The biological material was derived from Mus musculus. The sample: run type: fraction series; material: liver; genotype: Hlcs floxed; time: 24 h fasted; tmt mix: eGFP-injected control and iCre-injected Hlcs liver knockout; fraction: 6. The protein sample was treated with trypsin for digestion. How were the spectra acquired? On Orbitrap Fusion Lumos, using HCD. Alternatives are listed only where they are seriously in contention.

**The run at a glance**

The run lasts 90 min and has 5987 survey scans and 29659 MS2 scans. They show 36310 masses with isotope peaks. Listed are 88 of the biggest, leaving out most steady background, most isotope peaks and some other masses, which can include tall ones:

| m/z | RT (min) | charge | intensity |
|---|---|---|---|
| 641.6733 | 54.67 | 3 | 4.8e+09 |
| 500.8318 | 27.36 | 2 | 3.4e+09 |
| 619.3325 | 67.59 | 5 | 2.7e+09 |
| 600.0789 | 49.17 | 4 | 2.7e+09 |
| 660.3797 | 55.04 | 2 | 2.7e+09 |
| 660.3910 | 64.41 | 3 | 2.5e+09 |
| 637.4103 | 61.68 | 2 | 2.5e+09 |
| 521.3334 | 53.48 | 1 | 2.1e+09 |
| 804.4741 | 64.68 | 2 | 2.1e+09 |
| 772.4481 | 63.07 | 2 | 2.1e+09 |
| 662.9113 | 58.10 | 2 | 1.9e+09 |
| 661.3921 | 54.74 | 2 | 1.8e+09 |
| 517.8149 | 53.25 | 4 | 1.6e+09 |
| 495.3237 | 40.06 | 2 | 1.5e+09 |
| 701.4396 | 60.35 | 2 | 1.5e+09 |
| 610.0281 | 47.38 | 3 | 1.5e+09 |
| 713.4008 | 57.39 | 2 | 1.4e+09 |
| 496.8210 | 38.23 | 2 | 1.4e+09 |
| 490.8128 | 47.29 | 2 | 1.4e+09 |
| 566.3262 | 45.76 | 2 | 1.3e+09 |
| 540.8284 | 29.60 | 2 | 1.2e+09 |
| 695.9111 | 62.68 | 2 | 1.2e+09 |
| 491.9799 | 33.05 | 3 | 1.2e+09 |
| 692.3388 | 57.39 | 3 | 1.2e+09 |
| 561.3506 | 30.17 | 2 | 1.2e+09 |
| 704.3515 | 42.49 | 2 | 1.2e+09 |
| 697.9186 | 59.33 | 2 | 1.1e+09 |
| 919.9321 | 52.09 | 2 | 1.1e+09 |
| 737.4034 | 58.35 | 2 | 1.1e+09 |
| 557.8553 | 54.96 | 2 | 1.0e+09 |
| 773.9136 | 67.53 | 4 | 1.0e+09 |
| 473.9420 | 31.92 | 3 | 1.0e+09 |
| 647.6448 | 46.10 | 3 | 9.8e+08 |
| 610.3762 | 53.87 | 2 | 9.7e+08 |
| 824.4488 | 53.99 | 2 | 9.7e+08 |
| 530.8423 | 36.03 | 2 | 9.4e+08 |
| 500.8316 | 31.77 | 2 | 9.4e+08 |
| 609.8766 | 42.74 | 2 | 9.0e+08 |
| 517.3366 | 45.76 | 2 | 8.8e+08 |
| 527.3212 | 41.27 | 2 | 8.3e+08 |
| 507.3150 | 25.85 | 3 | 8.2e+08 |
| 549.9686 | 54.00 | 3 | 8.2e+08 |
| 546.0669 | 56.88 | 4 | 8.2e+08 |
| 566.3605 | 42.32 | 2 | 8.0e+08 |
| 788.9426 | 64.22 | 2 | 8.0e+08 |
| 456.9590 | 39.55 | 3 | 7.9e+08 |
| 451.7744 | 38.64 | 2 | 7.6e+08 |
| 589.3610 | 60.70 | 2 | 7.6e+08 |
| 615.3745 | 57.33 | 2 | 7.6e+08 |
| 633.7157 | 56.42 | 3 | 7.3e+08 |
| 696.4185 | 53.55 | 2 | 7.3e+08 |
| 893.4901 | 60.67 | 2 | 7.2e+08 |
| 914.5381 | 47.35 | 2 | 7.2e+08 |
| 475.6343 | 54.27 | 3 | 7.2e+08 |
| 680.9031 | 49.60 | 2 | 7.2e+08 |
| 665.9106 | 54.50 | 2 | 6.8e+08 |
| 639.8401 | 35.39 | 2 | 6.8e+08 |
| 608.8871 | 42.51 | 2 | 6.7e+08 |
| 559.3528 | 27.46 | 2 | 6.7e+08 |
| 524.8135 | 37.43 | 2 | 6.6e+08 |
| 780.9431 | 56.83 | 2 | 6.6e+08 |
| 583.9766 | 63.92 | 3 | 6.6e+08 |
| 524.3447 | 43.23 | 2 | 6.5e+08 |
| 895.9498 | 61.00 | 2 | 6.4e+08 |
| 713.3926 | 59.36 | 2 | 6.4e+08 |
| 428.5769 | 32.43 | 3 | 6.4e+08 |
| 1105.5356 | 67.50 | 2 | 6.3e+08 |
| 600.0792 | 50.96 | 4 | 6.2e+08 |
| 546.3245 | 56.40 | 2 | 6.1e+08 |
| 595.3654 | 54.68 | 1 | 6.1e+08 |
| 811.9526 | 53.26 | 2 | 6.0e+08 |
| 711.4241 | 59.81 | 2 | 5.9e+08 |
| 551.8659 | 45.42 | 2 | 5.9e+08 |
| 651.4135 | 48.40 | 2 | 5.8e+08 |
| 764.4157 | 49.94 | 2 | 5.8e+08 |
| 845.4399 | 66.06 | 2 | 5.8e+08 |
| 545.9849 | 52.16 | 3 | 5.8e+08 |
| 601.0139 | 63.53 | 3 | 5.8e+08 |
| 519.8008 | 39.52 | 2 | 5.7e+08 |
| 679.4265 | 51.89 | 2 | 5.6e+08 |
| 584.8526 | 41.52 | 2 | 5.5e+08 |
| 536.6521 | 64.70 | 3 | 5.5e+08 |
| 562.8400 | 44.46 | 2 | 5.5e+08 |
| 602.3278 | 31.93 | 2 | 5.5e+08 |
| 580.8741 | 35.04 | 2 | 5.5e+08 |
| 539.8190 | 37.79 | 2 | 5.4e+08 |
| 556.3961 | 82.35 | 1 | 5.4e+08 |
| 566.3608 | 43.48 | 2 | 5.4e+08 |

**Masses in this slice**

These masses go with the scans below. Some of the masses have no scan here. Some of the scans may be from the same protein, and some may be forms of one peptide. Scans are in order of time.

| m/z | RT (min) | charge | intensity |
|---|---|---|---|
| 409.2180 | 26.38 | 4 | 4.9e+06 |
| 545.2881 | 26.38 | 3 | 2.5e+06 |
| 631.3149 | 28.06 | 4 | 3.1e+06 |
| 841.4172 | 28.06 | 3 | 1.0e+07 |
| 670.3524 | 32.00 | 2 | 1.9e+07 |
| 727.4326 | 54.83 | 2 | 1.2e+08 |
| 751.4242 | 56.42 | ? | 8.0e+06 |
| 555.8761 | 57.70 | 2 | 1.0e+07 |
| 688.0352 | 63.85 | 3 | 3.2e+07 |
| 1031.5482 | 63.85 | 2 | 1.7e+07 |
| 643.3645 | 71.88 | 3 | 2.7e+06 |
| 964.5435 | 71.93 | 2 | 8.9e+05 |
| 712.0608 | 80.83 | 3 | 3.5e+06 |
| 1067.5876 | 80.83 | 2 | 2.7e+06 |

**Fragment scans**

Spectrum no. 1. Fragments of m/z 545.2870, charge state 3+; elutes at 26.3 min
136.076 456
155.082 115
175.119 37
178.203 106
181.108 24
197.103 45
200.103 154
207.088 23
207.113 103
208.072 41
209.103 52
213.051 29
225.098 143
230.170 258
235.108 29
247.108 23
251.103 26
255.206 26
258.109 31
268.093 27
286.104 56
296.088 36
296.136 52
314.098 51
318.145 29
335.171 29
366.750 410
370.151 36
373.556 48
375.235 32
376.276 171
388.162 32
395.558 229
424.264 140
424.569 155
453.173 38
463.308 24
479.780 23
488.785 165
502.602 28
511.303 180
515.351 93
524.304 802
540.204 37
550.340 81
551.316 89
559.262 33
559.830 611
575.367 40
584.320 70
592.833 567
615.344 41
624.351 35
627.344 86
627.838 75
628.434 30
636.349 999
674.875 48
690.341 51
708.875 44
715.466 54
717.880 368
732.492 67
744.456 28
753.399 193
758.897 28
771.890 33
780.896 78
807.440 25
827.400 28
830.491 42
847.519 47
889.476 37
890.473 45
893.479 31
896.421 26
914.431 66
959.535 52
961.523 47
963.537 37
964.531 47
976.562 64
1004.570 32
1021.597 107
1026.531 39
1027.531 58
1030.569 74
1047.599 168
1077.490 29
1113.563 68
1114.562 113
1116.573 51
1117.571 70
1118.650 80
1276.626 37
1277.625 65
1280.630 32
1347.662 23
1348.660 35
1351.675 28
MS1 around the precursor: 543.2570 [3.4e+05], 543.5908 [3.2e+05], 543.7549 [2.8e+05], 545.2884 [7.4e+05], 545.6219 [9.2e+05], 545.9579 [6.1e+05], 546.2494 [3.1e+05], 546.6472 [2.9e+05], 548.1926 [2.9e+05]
Best hit: GAAYSHAEDSIRK[+229.1629]
Match probability: 99%
Marked peaks:
136.076  immonium Y
181.108  internal HA-CO
197.103  internal SH-CO
200.103  b3
207.088  internal SH-H2O
207.113  internal AY-CO
209.103  internal HA
225.098  internal SH
230.170  intact tag
235.108  internal AY
251.103  internal YS
296.136  internal SHA
366.750  y4^2
370.151  internal YSH-H2O
376.276  y1
388.162  internal YSH
424.264  y5^2
453.173  internal HAED
479.780  y6-H2O^2
488.785  y6^2
502.602  y11^3
515.351  y2-NH3
524.304  y7^2
584.320  y8-NH3^2
592.833  y8^2
627.344  y9-H2O^2
627.838  y9-NH3^2
628.434  y3-NH3
636.349  y9^2
708.875  y10-H2O^2
715.466  y4-NH3
717.880  y10^2
732.492  y4
753.399  y11^2
830.491  y5-NH3
847.519  y5
959.535  y6-NH3
976.562  y6
1030.569  y7-NH3
1047.599  y7

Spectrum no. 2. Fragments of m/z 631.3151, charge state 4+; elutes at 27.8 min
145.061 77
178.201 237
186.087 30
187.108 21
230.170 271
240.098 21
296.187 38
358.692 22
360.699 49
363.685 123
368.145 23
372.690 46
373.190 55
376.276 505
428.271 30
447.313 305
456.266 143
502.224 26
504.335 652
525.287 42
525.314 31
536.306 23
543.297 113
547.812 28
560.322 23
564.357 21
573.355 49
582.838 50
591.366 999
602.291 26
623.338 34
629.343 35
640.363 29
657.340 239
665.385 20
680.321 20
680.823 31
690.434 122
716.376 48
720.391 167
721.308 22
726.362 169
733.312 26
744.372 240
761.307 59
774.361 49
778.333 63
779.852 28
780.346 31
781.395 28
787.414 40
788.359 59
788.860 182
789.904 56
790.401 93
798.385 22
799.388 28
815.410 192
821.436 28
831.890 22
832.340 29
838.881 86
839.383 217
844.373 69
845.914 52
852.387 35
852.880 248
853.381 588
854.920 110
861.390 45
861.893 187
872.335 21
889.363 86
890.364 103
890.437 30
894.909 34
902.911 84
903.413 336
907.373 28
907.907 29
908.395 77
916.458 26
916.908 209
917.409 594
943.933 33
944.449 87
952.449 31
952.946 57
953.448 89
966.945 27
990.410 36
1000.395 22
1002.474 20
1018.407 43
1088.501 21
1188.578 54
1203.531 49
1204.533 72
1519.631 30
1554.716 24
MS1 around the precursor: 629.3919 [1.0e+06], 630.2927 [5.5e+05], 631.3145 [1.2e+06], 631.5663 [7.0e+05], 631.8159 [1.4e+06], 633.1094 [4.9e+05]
Best hit: [+229.1629]-PESNSAEGSDRSEEQVSGAK[+229.1629]
Match probability: 99%
Marked peaks:
145.061  internal GS
187.108  internal VS
230.170  intact tag
296.187  y4^2
376.276  y1
428.271  a2
447.313  y2
456.266  b2
502.224  internal RSEE
504.335  y3
525.287  b3-H2O
543.297  b3
573.355  y4-H2O
591.366  y4
629.343  a4
657.340  b4
680.321  b11^2
680.823  b11^2 13C
690.434  y5
716.376  a5
726.362  b5-H2O
744.372  b5
779.852  b13-NH3^2
787.414  a6
788.359  b13^2
789.904  y13^2
790.401  y13^2 13C
798.385  b6-NH3
815.410  b6
844.373  b14-NH3^2
845.914  y14-NH3^2
852.880  b14^2
907.907  b15-H2O^2
908.395  b15-NH3^2
916.458  a7
916.908  b15^2
944.449  b7
1088.501  b9
1203.531  b10
1204.533  b10 13C

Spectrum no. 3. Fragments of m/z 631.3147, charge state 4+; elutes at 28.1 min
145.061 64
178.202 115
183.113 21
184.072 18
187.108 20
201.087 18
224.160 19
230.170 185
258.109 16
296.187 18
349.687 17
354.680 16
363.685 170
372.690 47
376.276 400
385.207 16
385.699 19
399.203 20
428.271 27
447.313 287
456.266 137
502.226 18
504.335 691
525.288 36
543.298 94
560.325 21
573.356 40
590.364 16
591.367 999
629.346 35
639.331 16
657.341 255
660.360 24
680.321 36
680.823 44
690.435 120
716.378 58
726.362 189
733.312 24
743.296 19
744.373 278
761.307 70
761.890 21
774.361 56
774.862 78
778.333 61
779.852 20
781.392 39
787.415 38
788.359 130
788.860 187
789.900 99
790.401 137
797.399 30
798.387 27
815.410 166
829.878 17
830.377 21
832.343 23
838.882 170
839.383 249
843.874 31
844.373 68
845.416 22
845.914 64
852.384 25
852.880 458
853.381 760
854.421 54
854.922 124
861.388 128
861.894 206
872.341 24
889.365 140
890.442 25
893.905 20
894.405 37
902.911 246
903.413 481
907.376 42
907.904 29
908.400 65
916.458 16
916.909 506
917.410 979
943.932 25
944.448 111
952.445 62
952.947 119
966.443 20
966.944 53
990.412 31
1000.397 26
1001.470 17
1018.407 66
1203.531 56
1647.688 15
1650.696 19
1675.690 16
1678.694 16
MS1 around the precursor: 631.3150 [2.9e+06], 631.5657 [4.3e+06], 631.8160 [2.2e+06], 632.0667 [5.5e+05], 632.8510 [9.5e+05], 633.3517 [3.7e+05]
Same precursor as scan 2 and at about the same time. The peaks in common include that scan's b15^2, y1, y2, y3, y4, y4^2, y5 and y13^2.
Best hit: [+229.1629]-PESNSAEGSDRSEEQVSGAK[+229.1629]
Match probability: 99%
Marked peaks:
145.061  internal GS
187.108  internal VS
201.087  internal AE
224.160  y2^2
230.170  intact tag
258.109  internal EQ
296.187  y4^2
376.276  y1
428.271  a2
447.313  y2
456.266  b2
502.226  internal RSEE
504.335  y3
525.288  b3-H2O
543.298  b3
573.356  y4-H2O
591.367  y4
629.346  a4
639.331  b4-H2O
657.341  b4
660.360  y10^2
680.321  b11^2
680.823  b11^2 13C
690.435  y5
716.378  a5
726.362  b5-H2O
744.373  b5
779.852  b13-NH3^2
781.392  y13-NH3^2
787.415  a6
788.359  b13^2
788.860  b13^2 13C
789.900  y13^2
790.401  y13^2 13C
797.399  b6-H2O
798.387  b6-NH3
815.410  b6
843.874  b14-H2O^2
844.373  b14-NH3^2
845.416  y14-H2O^2
845.914  y14-NH3^2
852.880  b14^2
853.381  b14^2 13C
854.421  y14^2
907.904  b15-H2O^2
908.400  b15-NH3^2
916.458  a7
916.909  b15^2
917.410  b15^2 13C
944.448  b7
966.443  b16^2
1001.470  b8
1203.531  b10

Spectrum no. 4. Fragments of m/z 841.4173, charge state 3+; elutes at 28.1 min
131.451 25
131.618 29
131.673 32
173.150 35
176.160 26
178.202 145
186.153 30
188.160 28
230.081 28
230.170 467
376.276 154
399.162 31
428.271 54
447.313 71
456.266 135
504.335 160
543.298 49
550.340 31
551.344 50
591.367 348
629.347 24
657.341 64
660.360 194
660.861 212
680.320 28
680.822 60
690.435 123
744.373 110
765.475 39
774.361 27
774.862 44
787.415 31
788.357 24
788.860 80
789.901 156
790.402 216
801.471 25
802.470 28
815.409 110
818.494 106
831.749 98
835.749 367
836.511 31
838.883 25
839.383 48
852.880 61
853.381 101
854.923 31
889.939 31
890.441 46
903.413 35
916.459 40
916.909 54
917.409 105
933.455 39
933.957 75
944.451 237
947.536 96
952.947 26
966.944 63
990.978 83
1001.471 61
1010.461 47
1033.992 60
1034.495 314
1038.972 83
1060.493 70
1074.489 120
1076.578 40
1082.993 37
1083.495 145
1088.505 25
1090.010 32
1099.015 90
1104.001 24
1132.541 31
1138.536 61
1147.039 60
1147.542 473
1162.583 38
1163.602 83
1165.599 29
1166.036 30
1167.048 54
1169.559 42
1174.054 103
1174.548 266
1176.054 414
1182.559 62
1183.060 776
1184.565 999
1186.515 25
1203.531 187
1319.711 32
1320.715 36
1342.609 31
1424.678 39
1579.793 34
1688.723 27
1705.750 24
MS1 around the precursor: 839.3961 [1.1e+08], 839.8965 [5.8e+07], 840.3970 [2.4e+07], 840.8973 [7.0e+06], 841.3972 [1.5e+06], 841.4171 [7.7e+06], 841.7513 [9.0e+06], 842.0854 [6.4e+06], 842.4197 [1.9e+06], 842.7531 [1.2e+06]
Same neutral mass as scan 3, in a different charge state and at about the same time. Shared peaks include scan 3's b15^2, y1, y2, y3, y4, y5, y10^2 and y13^2.
Best hit: [+229.1629]-PESNSAEGSDRSEEQVSGAK[+229.1629]
Match probability: 99%
Marked peaks:
230.170  intact tag
376.276  y1
428.271  a2
447.313  y2
456.266  b2
504.335  y3
543.298  b3
591.367  y4
629.347  a4
657.341  b4
660.360  y10^2
660.861  y10^2 13C
680.320  b11^2
690.435  y5
744.373  b5
787.415  a6
788.357  b13^2
789.901  y13^2
790.402  y13^2 13C
801.471  y6-NH3
815.409  b6
818.494  y6
835.749  precursor-NH3^3
852.880  b14^2
853.381  b14^2 13C
889.939  y15^2
890.441  y15^2 13C
916.459  a7
916.909  b15^2
917.409  b15^2 13C
933.455  y16^2
933.957  y16^2 13C
944.451  b7
947.536  y7
1001.471  b8
1033.992  y18^2
1076.578  y8
1088.505  b9
1090.010  y19-NH3^2
1163.602  y9
1186.515  b10-NH3
1203.531  b10
1319.711  y10
1320.715  y10 13C
1342.609  b11-NH3

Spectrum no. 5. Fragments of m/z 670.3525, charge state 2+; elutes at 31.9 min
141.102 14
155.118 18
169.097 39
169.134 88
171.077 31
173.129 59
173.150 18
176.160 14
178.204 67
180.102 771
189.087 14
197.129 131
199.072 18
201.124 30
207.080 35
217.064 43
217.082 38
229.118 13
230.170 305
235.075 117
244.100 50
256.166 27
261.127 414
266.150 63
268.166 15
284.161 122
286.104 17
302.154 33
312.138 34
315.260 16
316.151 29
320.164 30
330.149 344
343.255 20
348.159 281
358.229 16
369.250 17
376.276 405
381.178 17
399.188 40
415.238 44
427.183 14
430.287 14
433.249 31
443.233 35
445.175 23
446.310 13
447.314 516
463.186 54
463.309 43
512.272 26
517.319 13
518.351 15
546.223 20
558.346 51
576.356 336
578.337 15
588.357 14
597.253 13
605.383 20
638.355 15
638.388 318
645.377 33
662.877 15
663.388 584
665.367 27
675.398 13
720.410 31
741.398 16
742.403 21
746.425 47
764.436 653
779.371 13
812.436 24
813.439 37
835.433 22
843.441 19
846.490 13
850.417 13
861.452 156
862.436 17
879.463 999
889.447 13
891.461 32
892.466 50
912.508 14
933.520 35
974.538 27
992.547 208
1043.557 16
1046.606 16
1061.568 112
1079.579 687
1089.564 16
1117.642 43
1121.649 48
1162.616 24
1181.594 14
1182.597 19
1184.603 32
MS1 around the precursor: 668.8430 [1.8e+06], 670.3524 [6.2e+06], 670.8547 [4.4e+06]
Best hit: IM[+15.9949]SIDTSEAK[+229.1629]
Match probability: 99%
Marked peaks:
171.077  internal TS-H2O
173.129  internal SI-CO
189.087  internal TS
197.129  b2-CH4SO
199.072  internal DT-H2O
201.124  internal SI
207.080  internal M[+15.9949]S-CO
217.064  internal M[+15.9949]S-H2O
217.082  internal DT
229.118  internal ID
230.170  intact tag
235.075  internal M[+15.9949]S
261.127  b2
284.161  b3-CH4SO
316.151  internal SID
320.164  a3
330.149  b3-H2O
348.159  b3
376.276  y1
430.287  y2-NH3
443.233  b4-H2O
447.314  y2
463.186  internal M[+15.9949]SID
512.272  b5-CH4SO
558.346  y3-H2O
576.356  y3
638.355  precursor-CH4SO^2
645.377  y4-H2O
663.388  y4
746.425  y5-H2O
764.436  y5
861.452  y6-H2O
862.436  y6-NH3
879.463  y6
974.538  y7-H2O
992.547  y7
1061.568  y8-H2O
1079.579  y8
1162.616  y9-CH4SO

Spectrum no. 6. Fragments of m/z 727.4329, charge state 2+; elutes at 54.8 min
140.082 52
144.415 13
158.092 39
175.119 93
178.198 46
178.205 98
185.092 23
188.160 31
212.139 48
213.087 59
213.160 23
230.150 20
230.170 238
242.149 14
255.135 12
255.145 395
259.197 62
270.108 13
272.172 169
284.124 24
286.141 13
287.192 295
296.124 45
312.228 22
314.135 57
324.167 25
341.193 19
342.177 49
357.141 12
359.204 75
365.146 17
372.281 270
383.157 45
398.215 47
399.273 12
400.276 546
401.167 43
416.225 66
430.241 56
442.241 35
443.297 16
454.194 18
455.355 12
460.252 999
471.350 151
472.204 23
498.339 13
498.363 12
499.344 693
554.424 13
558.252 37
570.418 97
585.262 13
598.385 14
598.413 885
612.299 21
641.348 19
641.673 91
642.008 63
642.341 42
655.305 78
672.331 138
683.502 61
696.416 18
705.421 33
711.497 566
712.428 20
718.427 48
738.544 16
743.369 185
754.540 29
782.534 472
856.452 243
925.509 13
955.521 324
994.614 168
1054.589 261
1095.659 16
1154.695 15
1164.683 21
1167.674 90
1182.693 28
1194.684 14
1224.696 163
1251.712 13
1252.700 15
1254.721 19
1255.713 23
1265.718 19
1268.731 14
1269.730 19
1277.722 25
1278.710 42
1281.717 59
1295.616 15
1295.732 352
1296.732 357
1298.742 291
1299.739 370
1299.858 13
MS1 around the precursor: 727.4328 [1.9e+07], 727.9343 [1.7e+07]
Best hit: [+229.1629]-GLVVIAPDTSPR
Match probability: 99%
Marked peaks:
158.092  y1-NH3
175.119  y1
185.092  internal SP
213.087  internal PD
213.160  internal LV
230.170  intact tag
255.145  y2-NH3
259.197  a1
272.172  y2
284.124  internal APD
286.141  internal TSP
287.192  b1
296.124  internal PDT-H2O
312.228  internal LVV
314.135  internal PDT
341.193  y3-H2O
342.177  y3-NH3
359.204  y3
372.281  a2
400.276  b2
401.167  internal PDTS
442.241  y4-H2O
460.252  y4
471.350  a3
499.344  b3
558.252  y5-NH3
570.418  a4
598.413  b4
655.305  y6-NH3
672.331  y6
683.502  a5
711.497  b5
718.427  precursor-H2O^2
743.369  y7
754.540  a6
782.534  b6
856.452  y8
955.521  y9
994.614  b8
1054.589  y10
1095.659  b9
1154.695  a10
1164.683  b10-H2O
1167.674  y11
1182.693  b10

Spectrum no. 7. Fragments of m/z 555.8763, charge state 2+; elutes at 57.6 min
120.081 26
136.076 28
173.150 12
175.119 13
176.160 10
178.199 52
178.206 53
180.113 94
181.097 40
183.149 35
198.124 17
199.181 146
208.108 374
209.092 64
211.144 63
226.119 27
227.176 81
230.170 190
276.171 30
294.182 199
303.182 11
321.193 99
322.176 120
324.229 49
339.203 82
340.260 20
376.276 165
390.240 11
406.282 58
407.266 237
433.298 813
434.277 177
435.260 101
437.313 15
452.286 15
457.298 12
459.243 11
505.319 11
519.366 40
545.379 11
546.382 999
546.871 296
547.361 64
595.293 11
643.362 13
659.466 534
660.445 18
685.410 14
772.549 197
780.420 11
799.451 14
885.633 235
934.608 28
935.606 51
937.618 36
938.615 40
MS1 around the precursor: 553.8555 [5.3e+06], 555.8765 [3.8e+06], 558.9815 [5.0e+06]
Best hit: QPLLIIGK[+229.1629]
Match probability: 99%
Marked peaks:
183.149  internal PL-CO
198.124  a2
199.181  internal LL-CO
208.108  b2-H2O
209.092  b2-NH3
211.144  internal PL
226.119  b2
227.176  internal LL
230.170  intact tag
321.193  b3-H2O
322.176  b3-NH3
324.229  internal PLL
339.203  b3
340.260  internal LLI
376.276  y1
433.298  y2
434.277  b4-H2O
435.260  b4-NH3
437.313  internal PLLI
452.286  b4
546.382  y3
546.871  precursor-H2O^2
547.361  precursor-NH3^2
659.466  y4
660.445  b6-H2O
772.549  y5
885.633  y6

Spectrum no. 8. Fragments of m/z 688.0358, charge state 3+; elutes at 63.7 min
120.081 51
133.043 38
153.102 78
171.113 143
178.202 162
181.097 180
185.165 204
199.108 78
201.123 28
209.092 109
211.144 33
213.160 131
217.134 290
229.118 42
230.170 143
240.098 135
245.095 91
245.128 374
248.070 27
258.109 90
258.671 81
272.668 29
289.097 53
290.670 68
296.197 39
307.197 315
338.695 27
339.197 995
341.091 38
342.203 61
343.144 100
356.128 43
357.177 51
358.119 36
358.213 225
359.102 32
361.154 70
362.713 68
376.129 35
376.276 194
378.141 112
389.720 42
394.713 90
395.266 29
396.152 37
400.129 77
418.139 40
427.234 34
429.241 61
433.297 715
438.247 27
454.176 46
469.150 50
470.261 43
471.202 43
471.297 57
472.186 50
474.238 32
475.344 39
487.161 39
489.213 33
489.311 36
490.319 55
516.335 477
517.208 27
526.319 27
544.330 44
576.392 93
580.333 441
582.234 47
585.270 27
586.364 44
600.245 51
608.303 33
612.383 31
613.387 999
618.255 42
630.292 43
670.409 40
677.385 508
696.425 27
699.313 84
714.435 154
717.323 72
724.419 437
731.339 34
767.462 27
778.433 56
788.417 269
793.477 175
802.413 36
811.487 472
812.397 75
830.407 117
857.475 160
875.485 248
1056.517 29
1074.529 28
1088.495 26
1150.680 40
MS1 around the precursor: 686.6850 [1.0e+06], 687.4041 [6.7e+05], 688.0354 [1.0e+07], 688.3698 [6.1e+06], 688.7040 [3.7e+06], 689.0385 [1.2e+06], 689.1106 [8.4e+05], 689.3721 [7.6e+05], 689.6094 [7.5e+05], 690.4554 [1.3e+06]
Best hit: LVEQC[+57.0215]SLPFLPTPM[+15.9949]GK[+229.1629]
Match probability: 99%
Marked peaks:
120.081  immonium F
133.043  immonium C(cam)
185.165  a2
213.160  b2
230.170  intact tag
258.671  y3-CH4SO^2
290.670  y3^2
307.197  y4-CH4SO^2
339.197  y4^2
342.203  b3
343.144  internal C[+57.0215]SL-H2O
357.177  internal VEQ
358.119  internal QC[+57.0215]S-H2O
358.213  internal LPF
361.154  internal C[+57.0215]SL
376.129  internal QC[+57.0215]S
376.276  y1
389.720  y5^2
400.129  internal EQC[+57.0215]-H2O
418.139  internal EQC[+57.0215]
429.241  y6-H2O^2
433.297  y2
438.247  y6^2
470.261  b4
471.297  internal LPFL
489.213  internal QC[+57.0215]SL
516.335  y3-CH4SO
517.208  internal VEQC[+57.0215]
580.333  y3
613.387  y4-CH4SO
630.292  b5
677.385  y4
699.313  b6-H2O
714.435  y5-CH4SO
717.323  b6
778.433  y5
788.417  y12-NH3^2
802.413  a7
811.487  y6-CH4SO
812.397  b7-H2O
830.407  b7
857.475  y6-H2O
875.485  y6
1056.517  b9-H2O
1074.529  b9

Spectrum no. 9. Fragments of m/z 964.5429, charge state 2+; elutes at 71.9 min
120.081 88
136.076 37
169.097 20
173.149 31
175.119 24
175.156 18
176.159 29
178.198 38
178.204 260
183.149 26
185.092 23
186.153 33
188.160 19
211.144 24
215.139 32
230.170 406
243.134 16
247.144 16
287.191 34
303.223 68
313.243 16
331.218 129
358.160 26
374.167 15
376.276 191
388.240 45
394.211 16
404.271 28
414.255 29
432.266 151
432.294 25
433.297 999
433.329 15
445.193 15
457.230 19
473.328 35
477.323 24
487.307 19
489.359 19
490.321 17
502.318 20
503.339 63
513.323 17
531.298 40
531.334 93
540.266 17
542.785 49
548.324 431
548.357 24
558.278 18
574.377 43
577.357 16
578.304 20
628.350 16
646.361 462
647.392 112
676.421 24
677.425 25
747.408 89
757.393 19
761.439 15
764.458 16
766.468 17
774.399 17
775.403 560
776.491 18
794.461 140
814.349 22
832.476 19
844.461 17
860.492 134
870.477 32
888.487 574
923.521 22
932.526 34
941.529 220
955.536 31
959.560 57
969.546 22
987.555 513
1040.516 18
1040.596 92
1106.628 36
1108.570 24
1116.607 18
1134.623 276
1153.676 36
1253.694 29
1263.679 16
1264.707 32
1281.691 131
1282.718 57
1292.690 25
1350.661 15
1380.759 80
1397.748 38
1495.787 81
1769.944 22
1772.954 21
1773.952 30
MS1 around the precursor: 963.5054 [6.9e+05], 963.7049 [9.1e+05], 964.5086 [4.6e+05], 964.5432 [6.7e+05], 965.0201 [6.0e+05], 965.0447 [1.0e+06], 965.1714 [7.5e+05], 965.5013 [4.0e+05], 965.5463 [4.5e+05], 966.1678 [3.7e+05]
Best hit: [+229.1629]-TTVDELVFFVN[+0.9840]GK[+229.1629]
Match probability: 99%
Marked peaks:
120.081  immonium F
215.139  internal EL-CO
230.170  intact tag
243.134  internal EL
247.144  internal VF
303.223  a1
331.218  b1
358.160  internal DEL
376.276  y1
394.211  internal VFF
404.271  a2
414.255  b2-H2O
432.266  b2
433.297  y2
445.193  internal TVDE
457.230  internal VDEL
503.339  a3
513.323  b3-H2O
531.298  y3-NH3
531.334  b3
548.324  y3
628.350  b4-H2O
646.361  b4
647.392  y4
747.408  a5
757.393  b5-H2O
775.403  b5
794.461  y5
860.492  a6
870.477  b6-H2O
888.487  b6
941.529  y6
955.536  precursor-H2O^2
959.560  a7
969.546  b7-H2O
987.555  b7
1040.596  y7
1106.628  a8
1116.607  b8-H2O
1134.623  b8
1153.676  y8
1253.694  a9
1263.679  b9-H2O
1264.707  y9-H2O
1281.691  b9
1282.718  y9
1380.759  b10
1397.748  y10
1495.787  b11

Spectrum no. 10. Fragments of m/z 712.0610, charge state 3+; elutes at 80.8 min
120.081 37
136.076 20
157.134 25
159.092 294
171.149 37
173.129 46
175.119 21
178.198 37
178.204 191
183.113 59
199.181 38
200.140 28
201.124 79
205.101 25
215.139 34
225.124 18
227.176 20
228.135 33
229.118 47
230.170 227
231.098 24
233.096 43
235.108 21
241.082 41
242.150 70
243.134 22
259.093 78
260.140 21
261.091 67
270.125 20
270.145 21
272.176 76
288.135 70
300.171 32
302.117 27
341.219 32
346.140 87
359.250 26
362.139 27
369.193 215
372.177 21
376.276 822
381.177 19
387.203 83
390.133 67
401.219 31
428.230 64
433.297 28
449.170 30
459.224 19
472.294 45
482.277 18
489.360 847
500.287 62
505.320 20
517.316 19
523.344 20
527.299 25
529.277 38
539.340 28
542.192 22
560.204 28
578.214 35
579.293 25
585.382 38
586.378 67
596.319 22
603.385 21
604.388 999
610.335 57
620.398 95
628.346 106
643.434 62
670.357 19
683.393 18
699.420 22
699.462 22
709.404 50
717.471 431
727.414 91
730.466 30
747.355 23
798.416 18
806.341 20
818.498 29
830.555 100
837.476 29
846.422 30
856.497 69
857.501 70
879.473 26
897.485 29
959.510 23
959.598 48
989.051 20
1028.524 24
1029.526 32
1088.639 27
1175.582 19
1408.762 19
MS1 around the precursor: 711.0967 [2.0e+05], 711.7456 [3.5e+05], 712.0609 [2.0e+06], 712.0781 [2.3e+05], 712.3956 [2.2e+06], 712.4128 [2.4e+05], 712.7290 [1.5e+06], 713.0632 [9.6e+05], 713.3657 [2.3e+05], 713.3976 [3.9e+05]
Best hit: VTWIQVSTMEELLDLK[+229.1629]
Match probability: 99%
Marked peaks:
159.092  immonium W
173.129  a2
183.113  b2-H2O
199.181  internal LL-CO
200.140  internal QV-CO
201.124  b2
205.101  internal TM-CO
215.139  internal EL-CO
225.124  internal EL-H2O
227.176  internal LL
228.135  internal QV
229.118  internal LD
230.170  intact tag
231.098  internal EE-CO
233.096  internal TM
241.082  internal EE-H2O
242.150  internal IQ
243.134  internal EL
259.093  internal EE
260.140  internal TW-CO
261.091  internal ME
270.125  internal TW-H2O
272.176  internal WI-CO
288.135  internal TW
300.171  internal WI
341.219  internal IQV
359.250  y1-NH3
362.139  internal TME
369.193  b3-H2O
372.177  internal EEL
376.276  y1
387.203  b3
390.133  internal MEE
401.219  internal TWI
428.230  internal WIQ
449.170  internal STME
472.294  a4
482.277  b4-H2O
489.360  y2
500.287  b4
527.299  internal WIQV
529.277  internal TWIQ
586.378  y3-H2O
604.388  y3
628.346  b5
699.420  a6
699.462  y4-H2O
709.404  b6-H2O
717.471  y4
727.414  b6
830.555  y5
897.485  b8-H2O
959.598  y6
1028.524  b9-H2O
1088.639  y7
1175.582  b10

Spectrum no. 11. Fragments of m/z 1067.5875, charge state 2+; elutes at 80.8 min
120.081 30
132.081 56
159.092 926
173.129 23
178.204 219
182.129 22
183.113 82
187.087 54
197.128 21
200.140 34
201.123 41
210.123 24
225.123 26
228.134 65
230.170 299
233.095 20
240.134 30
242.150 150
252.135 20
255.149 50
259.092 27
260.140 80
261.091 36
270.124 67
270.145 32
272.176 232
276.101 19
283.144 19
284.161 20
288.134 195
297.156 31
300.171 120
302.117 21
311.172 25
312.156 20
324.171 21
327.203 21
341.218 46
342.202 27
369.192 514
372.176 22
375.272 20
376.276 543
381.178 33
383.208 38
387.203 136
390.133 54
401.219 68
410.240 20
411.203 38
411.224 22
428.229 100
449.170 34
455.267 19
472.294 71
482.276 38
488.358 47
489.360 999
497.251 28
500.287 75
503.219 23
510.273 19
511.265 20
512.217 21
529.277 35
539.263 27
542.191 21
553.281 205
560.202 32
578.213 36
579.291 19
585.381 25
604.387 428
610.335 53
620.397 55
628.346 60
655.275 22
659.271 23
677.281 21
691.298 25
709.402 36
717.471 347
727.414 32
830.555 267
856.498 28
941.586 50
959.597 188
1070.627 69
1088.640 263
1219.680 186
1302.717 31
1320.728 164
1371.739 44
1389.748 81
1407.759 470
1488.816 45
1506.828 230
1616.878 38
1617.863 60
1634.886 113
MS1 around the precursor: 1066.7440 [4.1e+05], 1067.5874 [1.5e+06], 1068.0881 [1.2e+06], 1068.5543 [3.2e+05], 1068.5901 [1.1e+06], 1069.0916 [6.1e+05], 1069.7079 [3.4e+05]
The same neutral mass as scan 10, in a different charge state and at about the same time. The peaks in common include scan 10's b6, y1, y2, y3, y4, y5, y6 and y7.
Best hit: VTWIQVSTMEELLDLK[+229.1629]
Match probability: 99%
Marked peaks:
159.092  immonium W
173.129  a2
183.113  b2-H2O
200.140  internal QV-CO
201.123  b2
228.134  internal QV
230.170  intact tag
233.095  internal TM
242.150  internal IQ
259.092  internal EE
260.140  internal TW-CO
261.091  internal ME
270.124  internal TW-H2O
272.176  internal WI-CO
288.134  internal TW
300.171  internal WI
341.218  internal IQV
342.202  internal LLD
369.192  b3-H2O
372.176  internal EEL
376.276  y1
383.208  internal TWI-H2O
387.203  b3
390.133  internal MEE
401.219  internal TWI
428.229  internal WIQ
449.170  internal STME
472.294  a4
482.276  b4-H2O
489.360  y2
500.287  b4
503.219  internal MEEL
529.277  internal TWIQ
604.387  y3
628.346  b5
709.402  b6-H2O
717.471  y4
727.414  b6
830.555  y5
941.586  y6-H2O
959.597  y6
1070.627  y7-H2O
1088.640  y7
1219.680  y8
1302.717  y9-H2O
1320.728  y9
1389.748  y10-H2O
1407.759  y10
1488.816  y11-H2O
1506.828  y11
1616.878  y12-H2O
1617.863  y12-NH3
1634.886  y12

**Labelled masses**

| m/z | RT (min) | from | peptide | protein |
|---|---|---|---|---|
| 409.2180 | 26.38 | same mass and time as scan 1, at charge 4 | GAAYSHAEDSIRK[+229.1629] | Hacl1 |
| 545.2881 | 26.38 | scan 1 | GAAYSHAEDSIRK[+229.1629] | Hacl1 |
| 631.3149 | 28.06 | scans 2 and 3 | [+229.1629]-PESNSAEGSDRSEEQVSGAK[+229.1629] | Hacl1 |
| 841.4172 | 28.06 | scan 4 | [+229.1629]-PESNSAEGSDRSEEQVSGAK[+229.1629] | Hacl1 |
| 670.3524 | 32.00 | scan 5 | IM[+15.9949]SIDTSEAK[+229.1629] | Xdh |
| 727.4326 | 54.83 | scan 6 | [+229.1629]-GLVVIAPDTSPR | Esd |
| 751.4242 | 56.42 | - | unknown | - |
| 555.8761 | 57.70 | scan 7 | QPLLIIGK[+229.1629] | Hacl1 |
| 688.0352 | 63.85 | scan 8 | LVEQC[+57.0215]SLPFLPTPM[+15.9949]GK[+229.1629] | Hacl1 |
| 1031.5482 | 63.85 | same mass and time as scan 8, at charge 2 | LVEQC[+57.0215]SLPFLPTPM[+15.9949]GK[+229.1629] | Hacl1 |
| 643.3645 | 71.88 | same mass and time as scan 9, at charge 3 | [+229.1629]-TTVDELVFFVN[+0.9840]GK[+229.1629] | Xdh |
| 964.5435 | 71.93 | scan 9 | [+229.1629]-TTVDELVFFVN[+0.9840]GK[+229.1629] | Xdh |
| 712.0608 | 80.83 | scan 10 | VTWIQVSTMEELLDLK[+229.1629] | Xdh |
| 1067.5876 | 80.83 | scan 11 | VTWIQVSTMEELLDLK[+229.1629] | Xdh |

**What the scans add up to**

- Scans 1, 2, 3, 4, 7 and 8: 4 peptides of 2-hydroxyacyl-CoA lyase 1 (Hacl1, Q9QXE0). These scans cover residues 2-21 and 218-254 of its 581 residues.
- Scans 5, 9, 10 and 11: 3 peptides of Xanthine dehydrogenase/oxidase (Xdh, Q00519). These scans cover residues 4-16, 236-251 and 620-629 of its 1335 residues.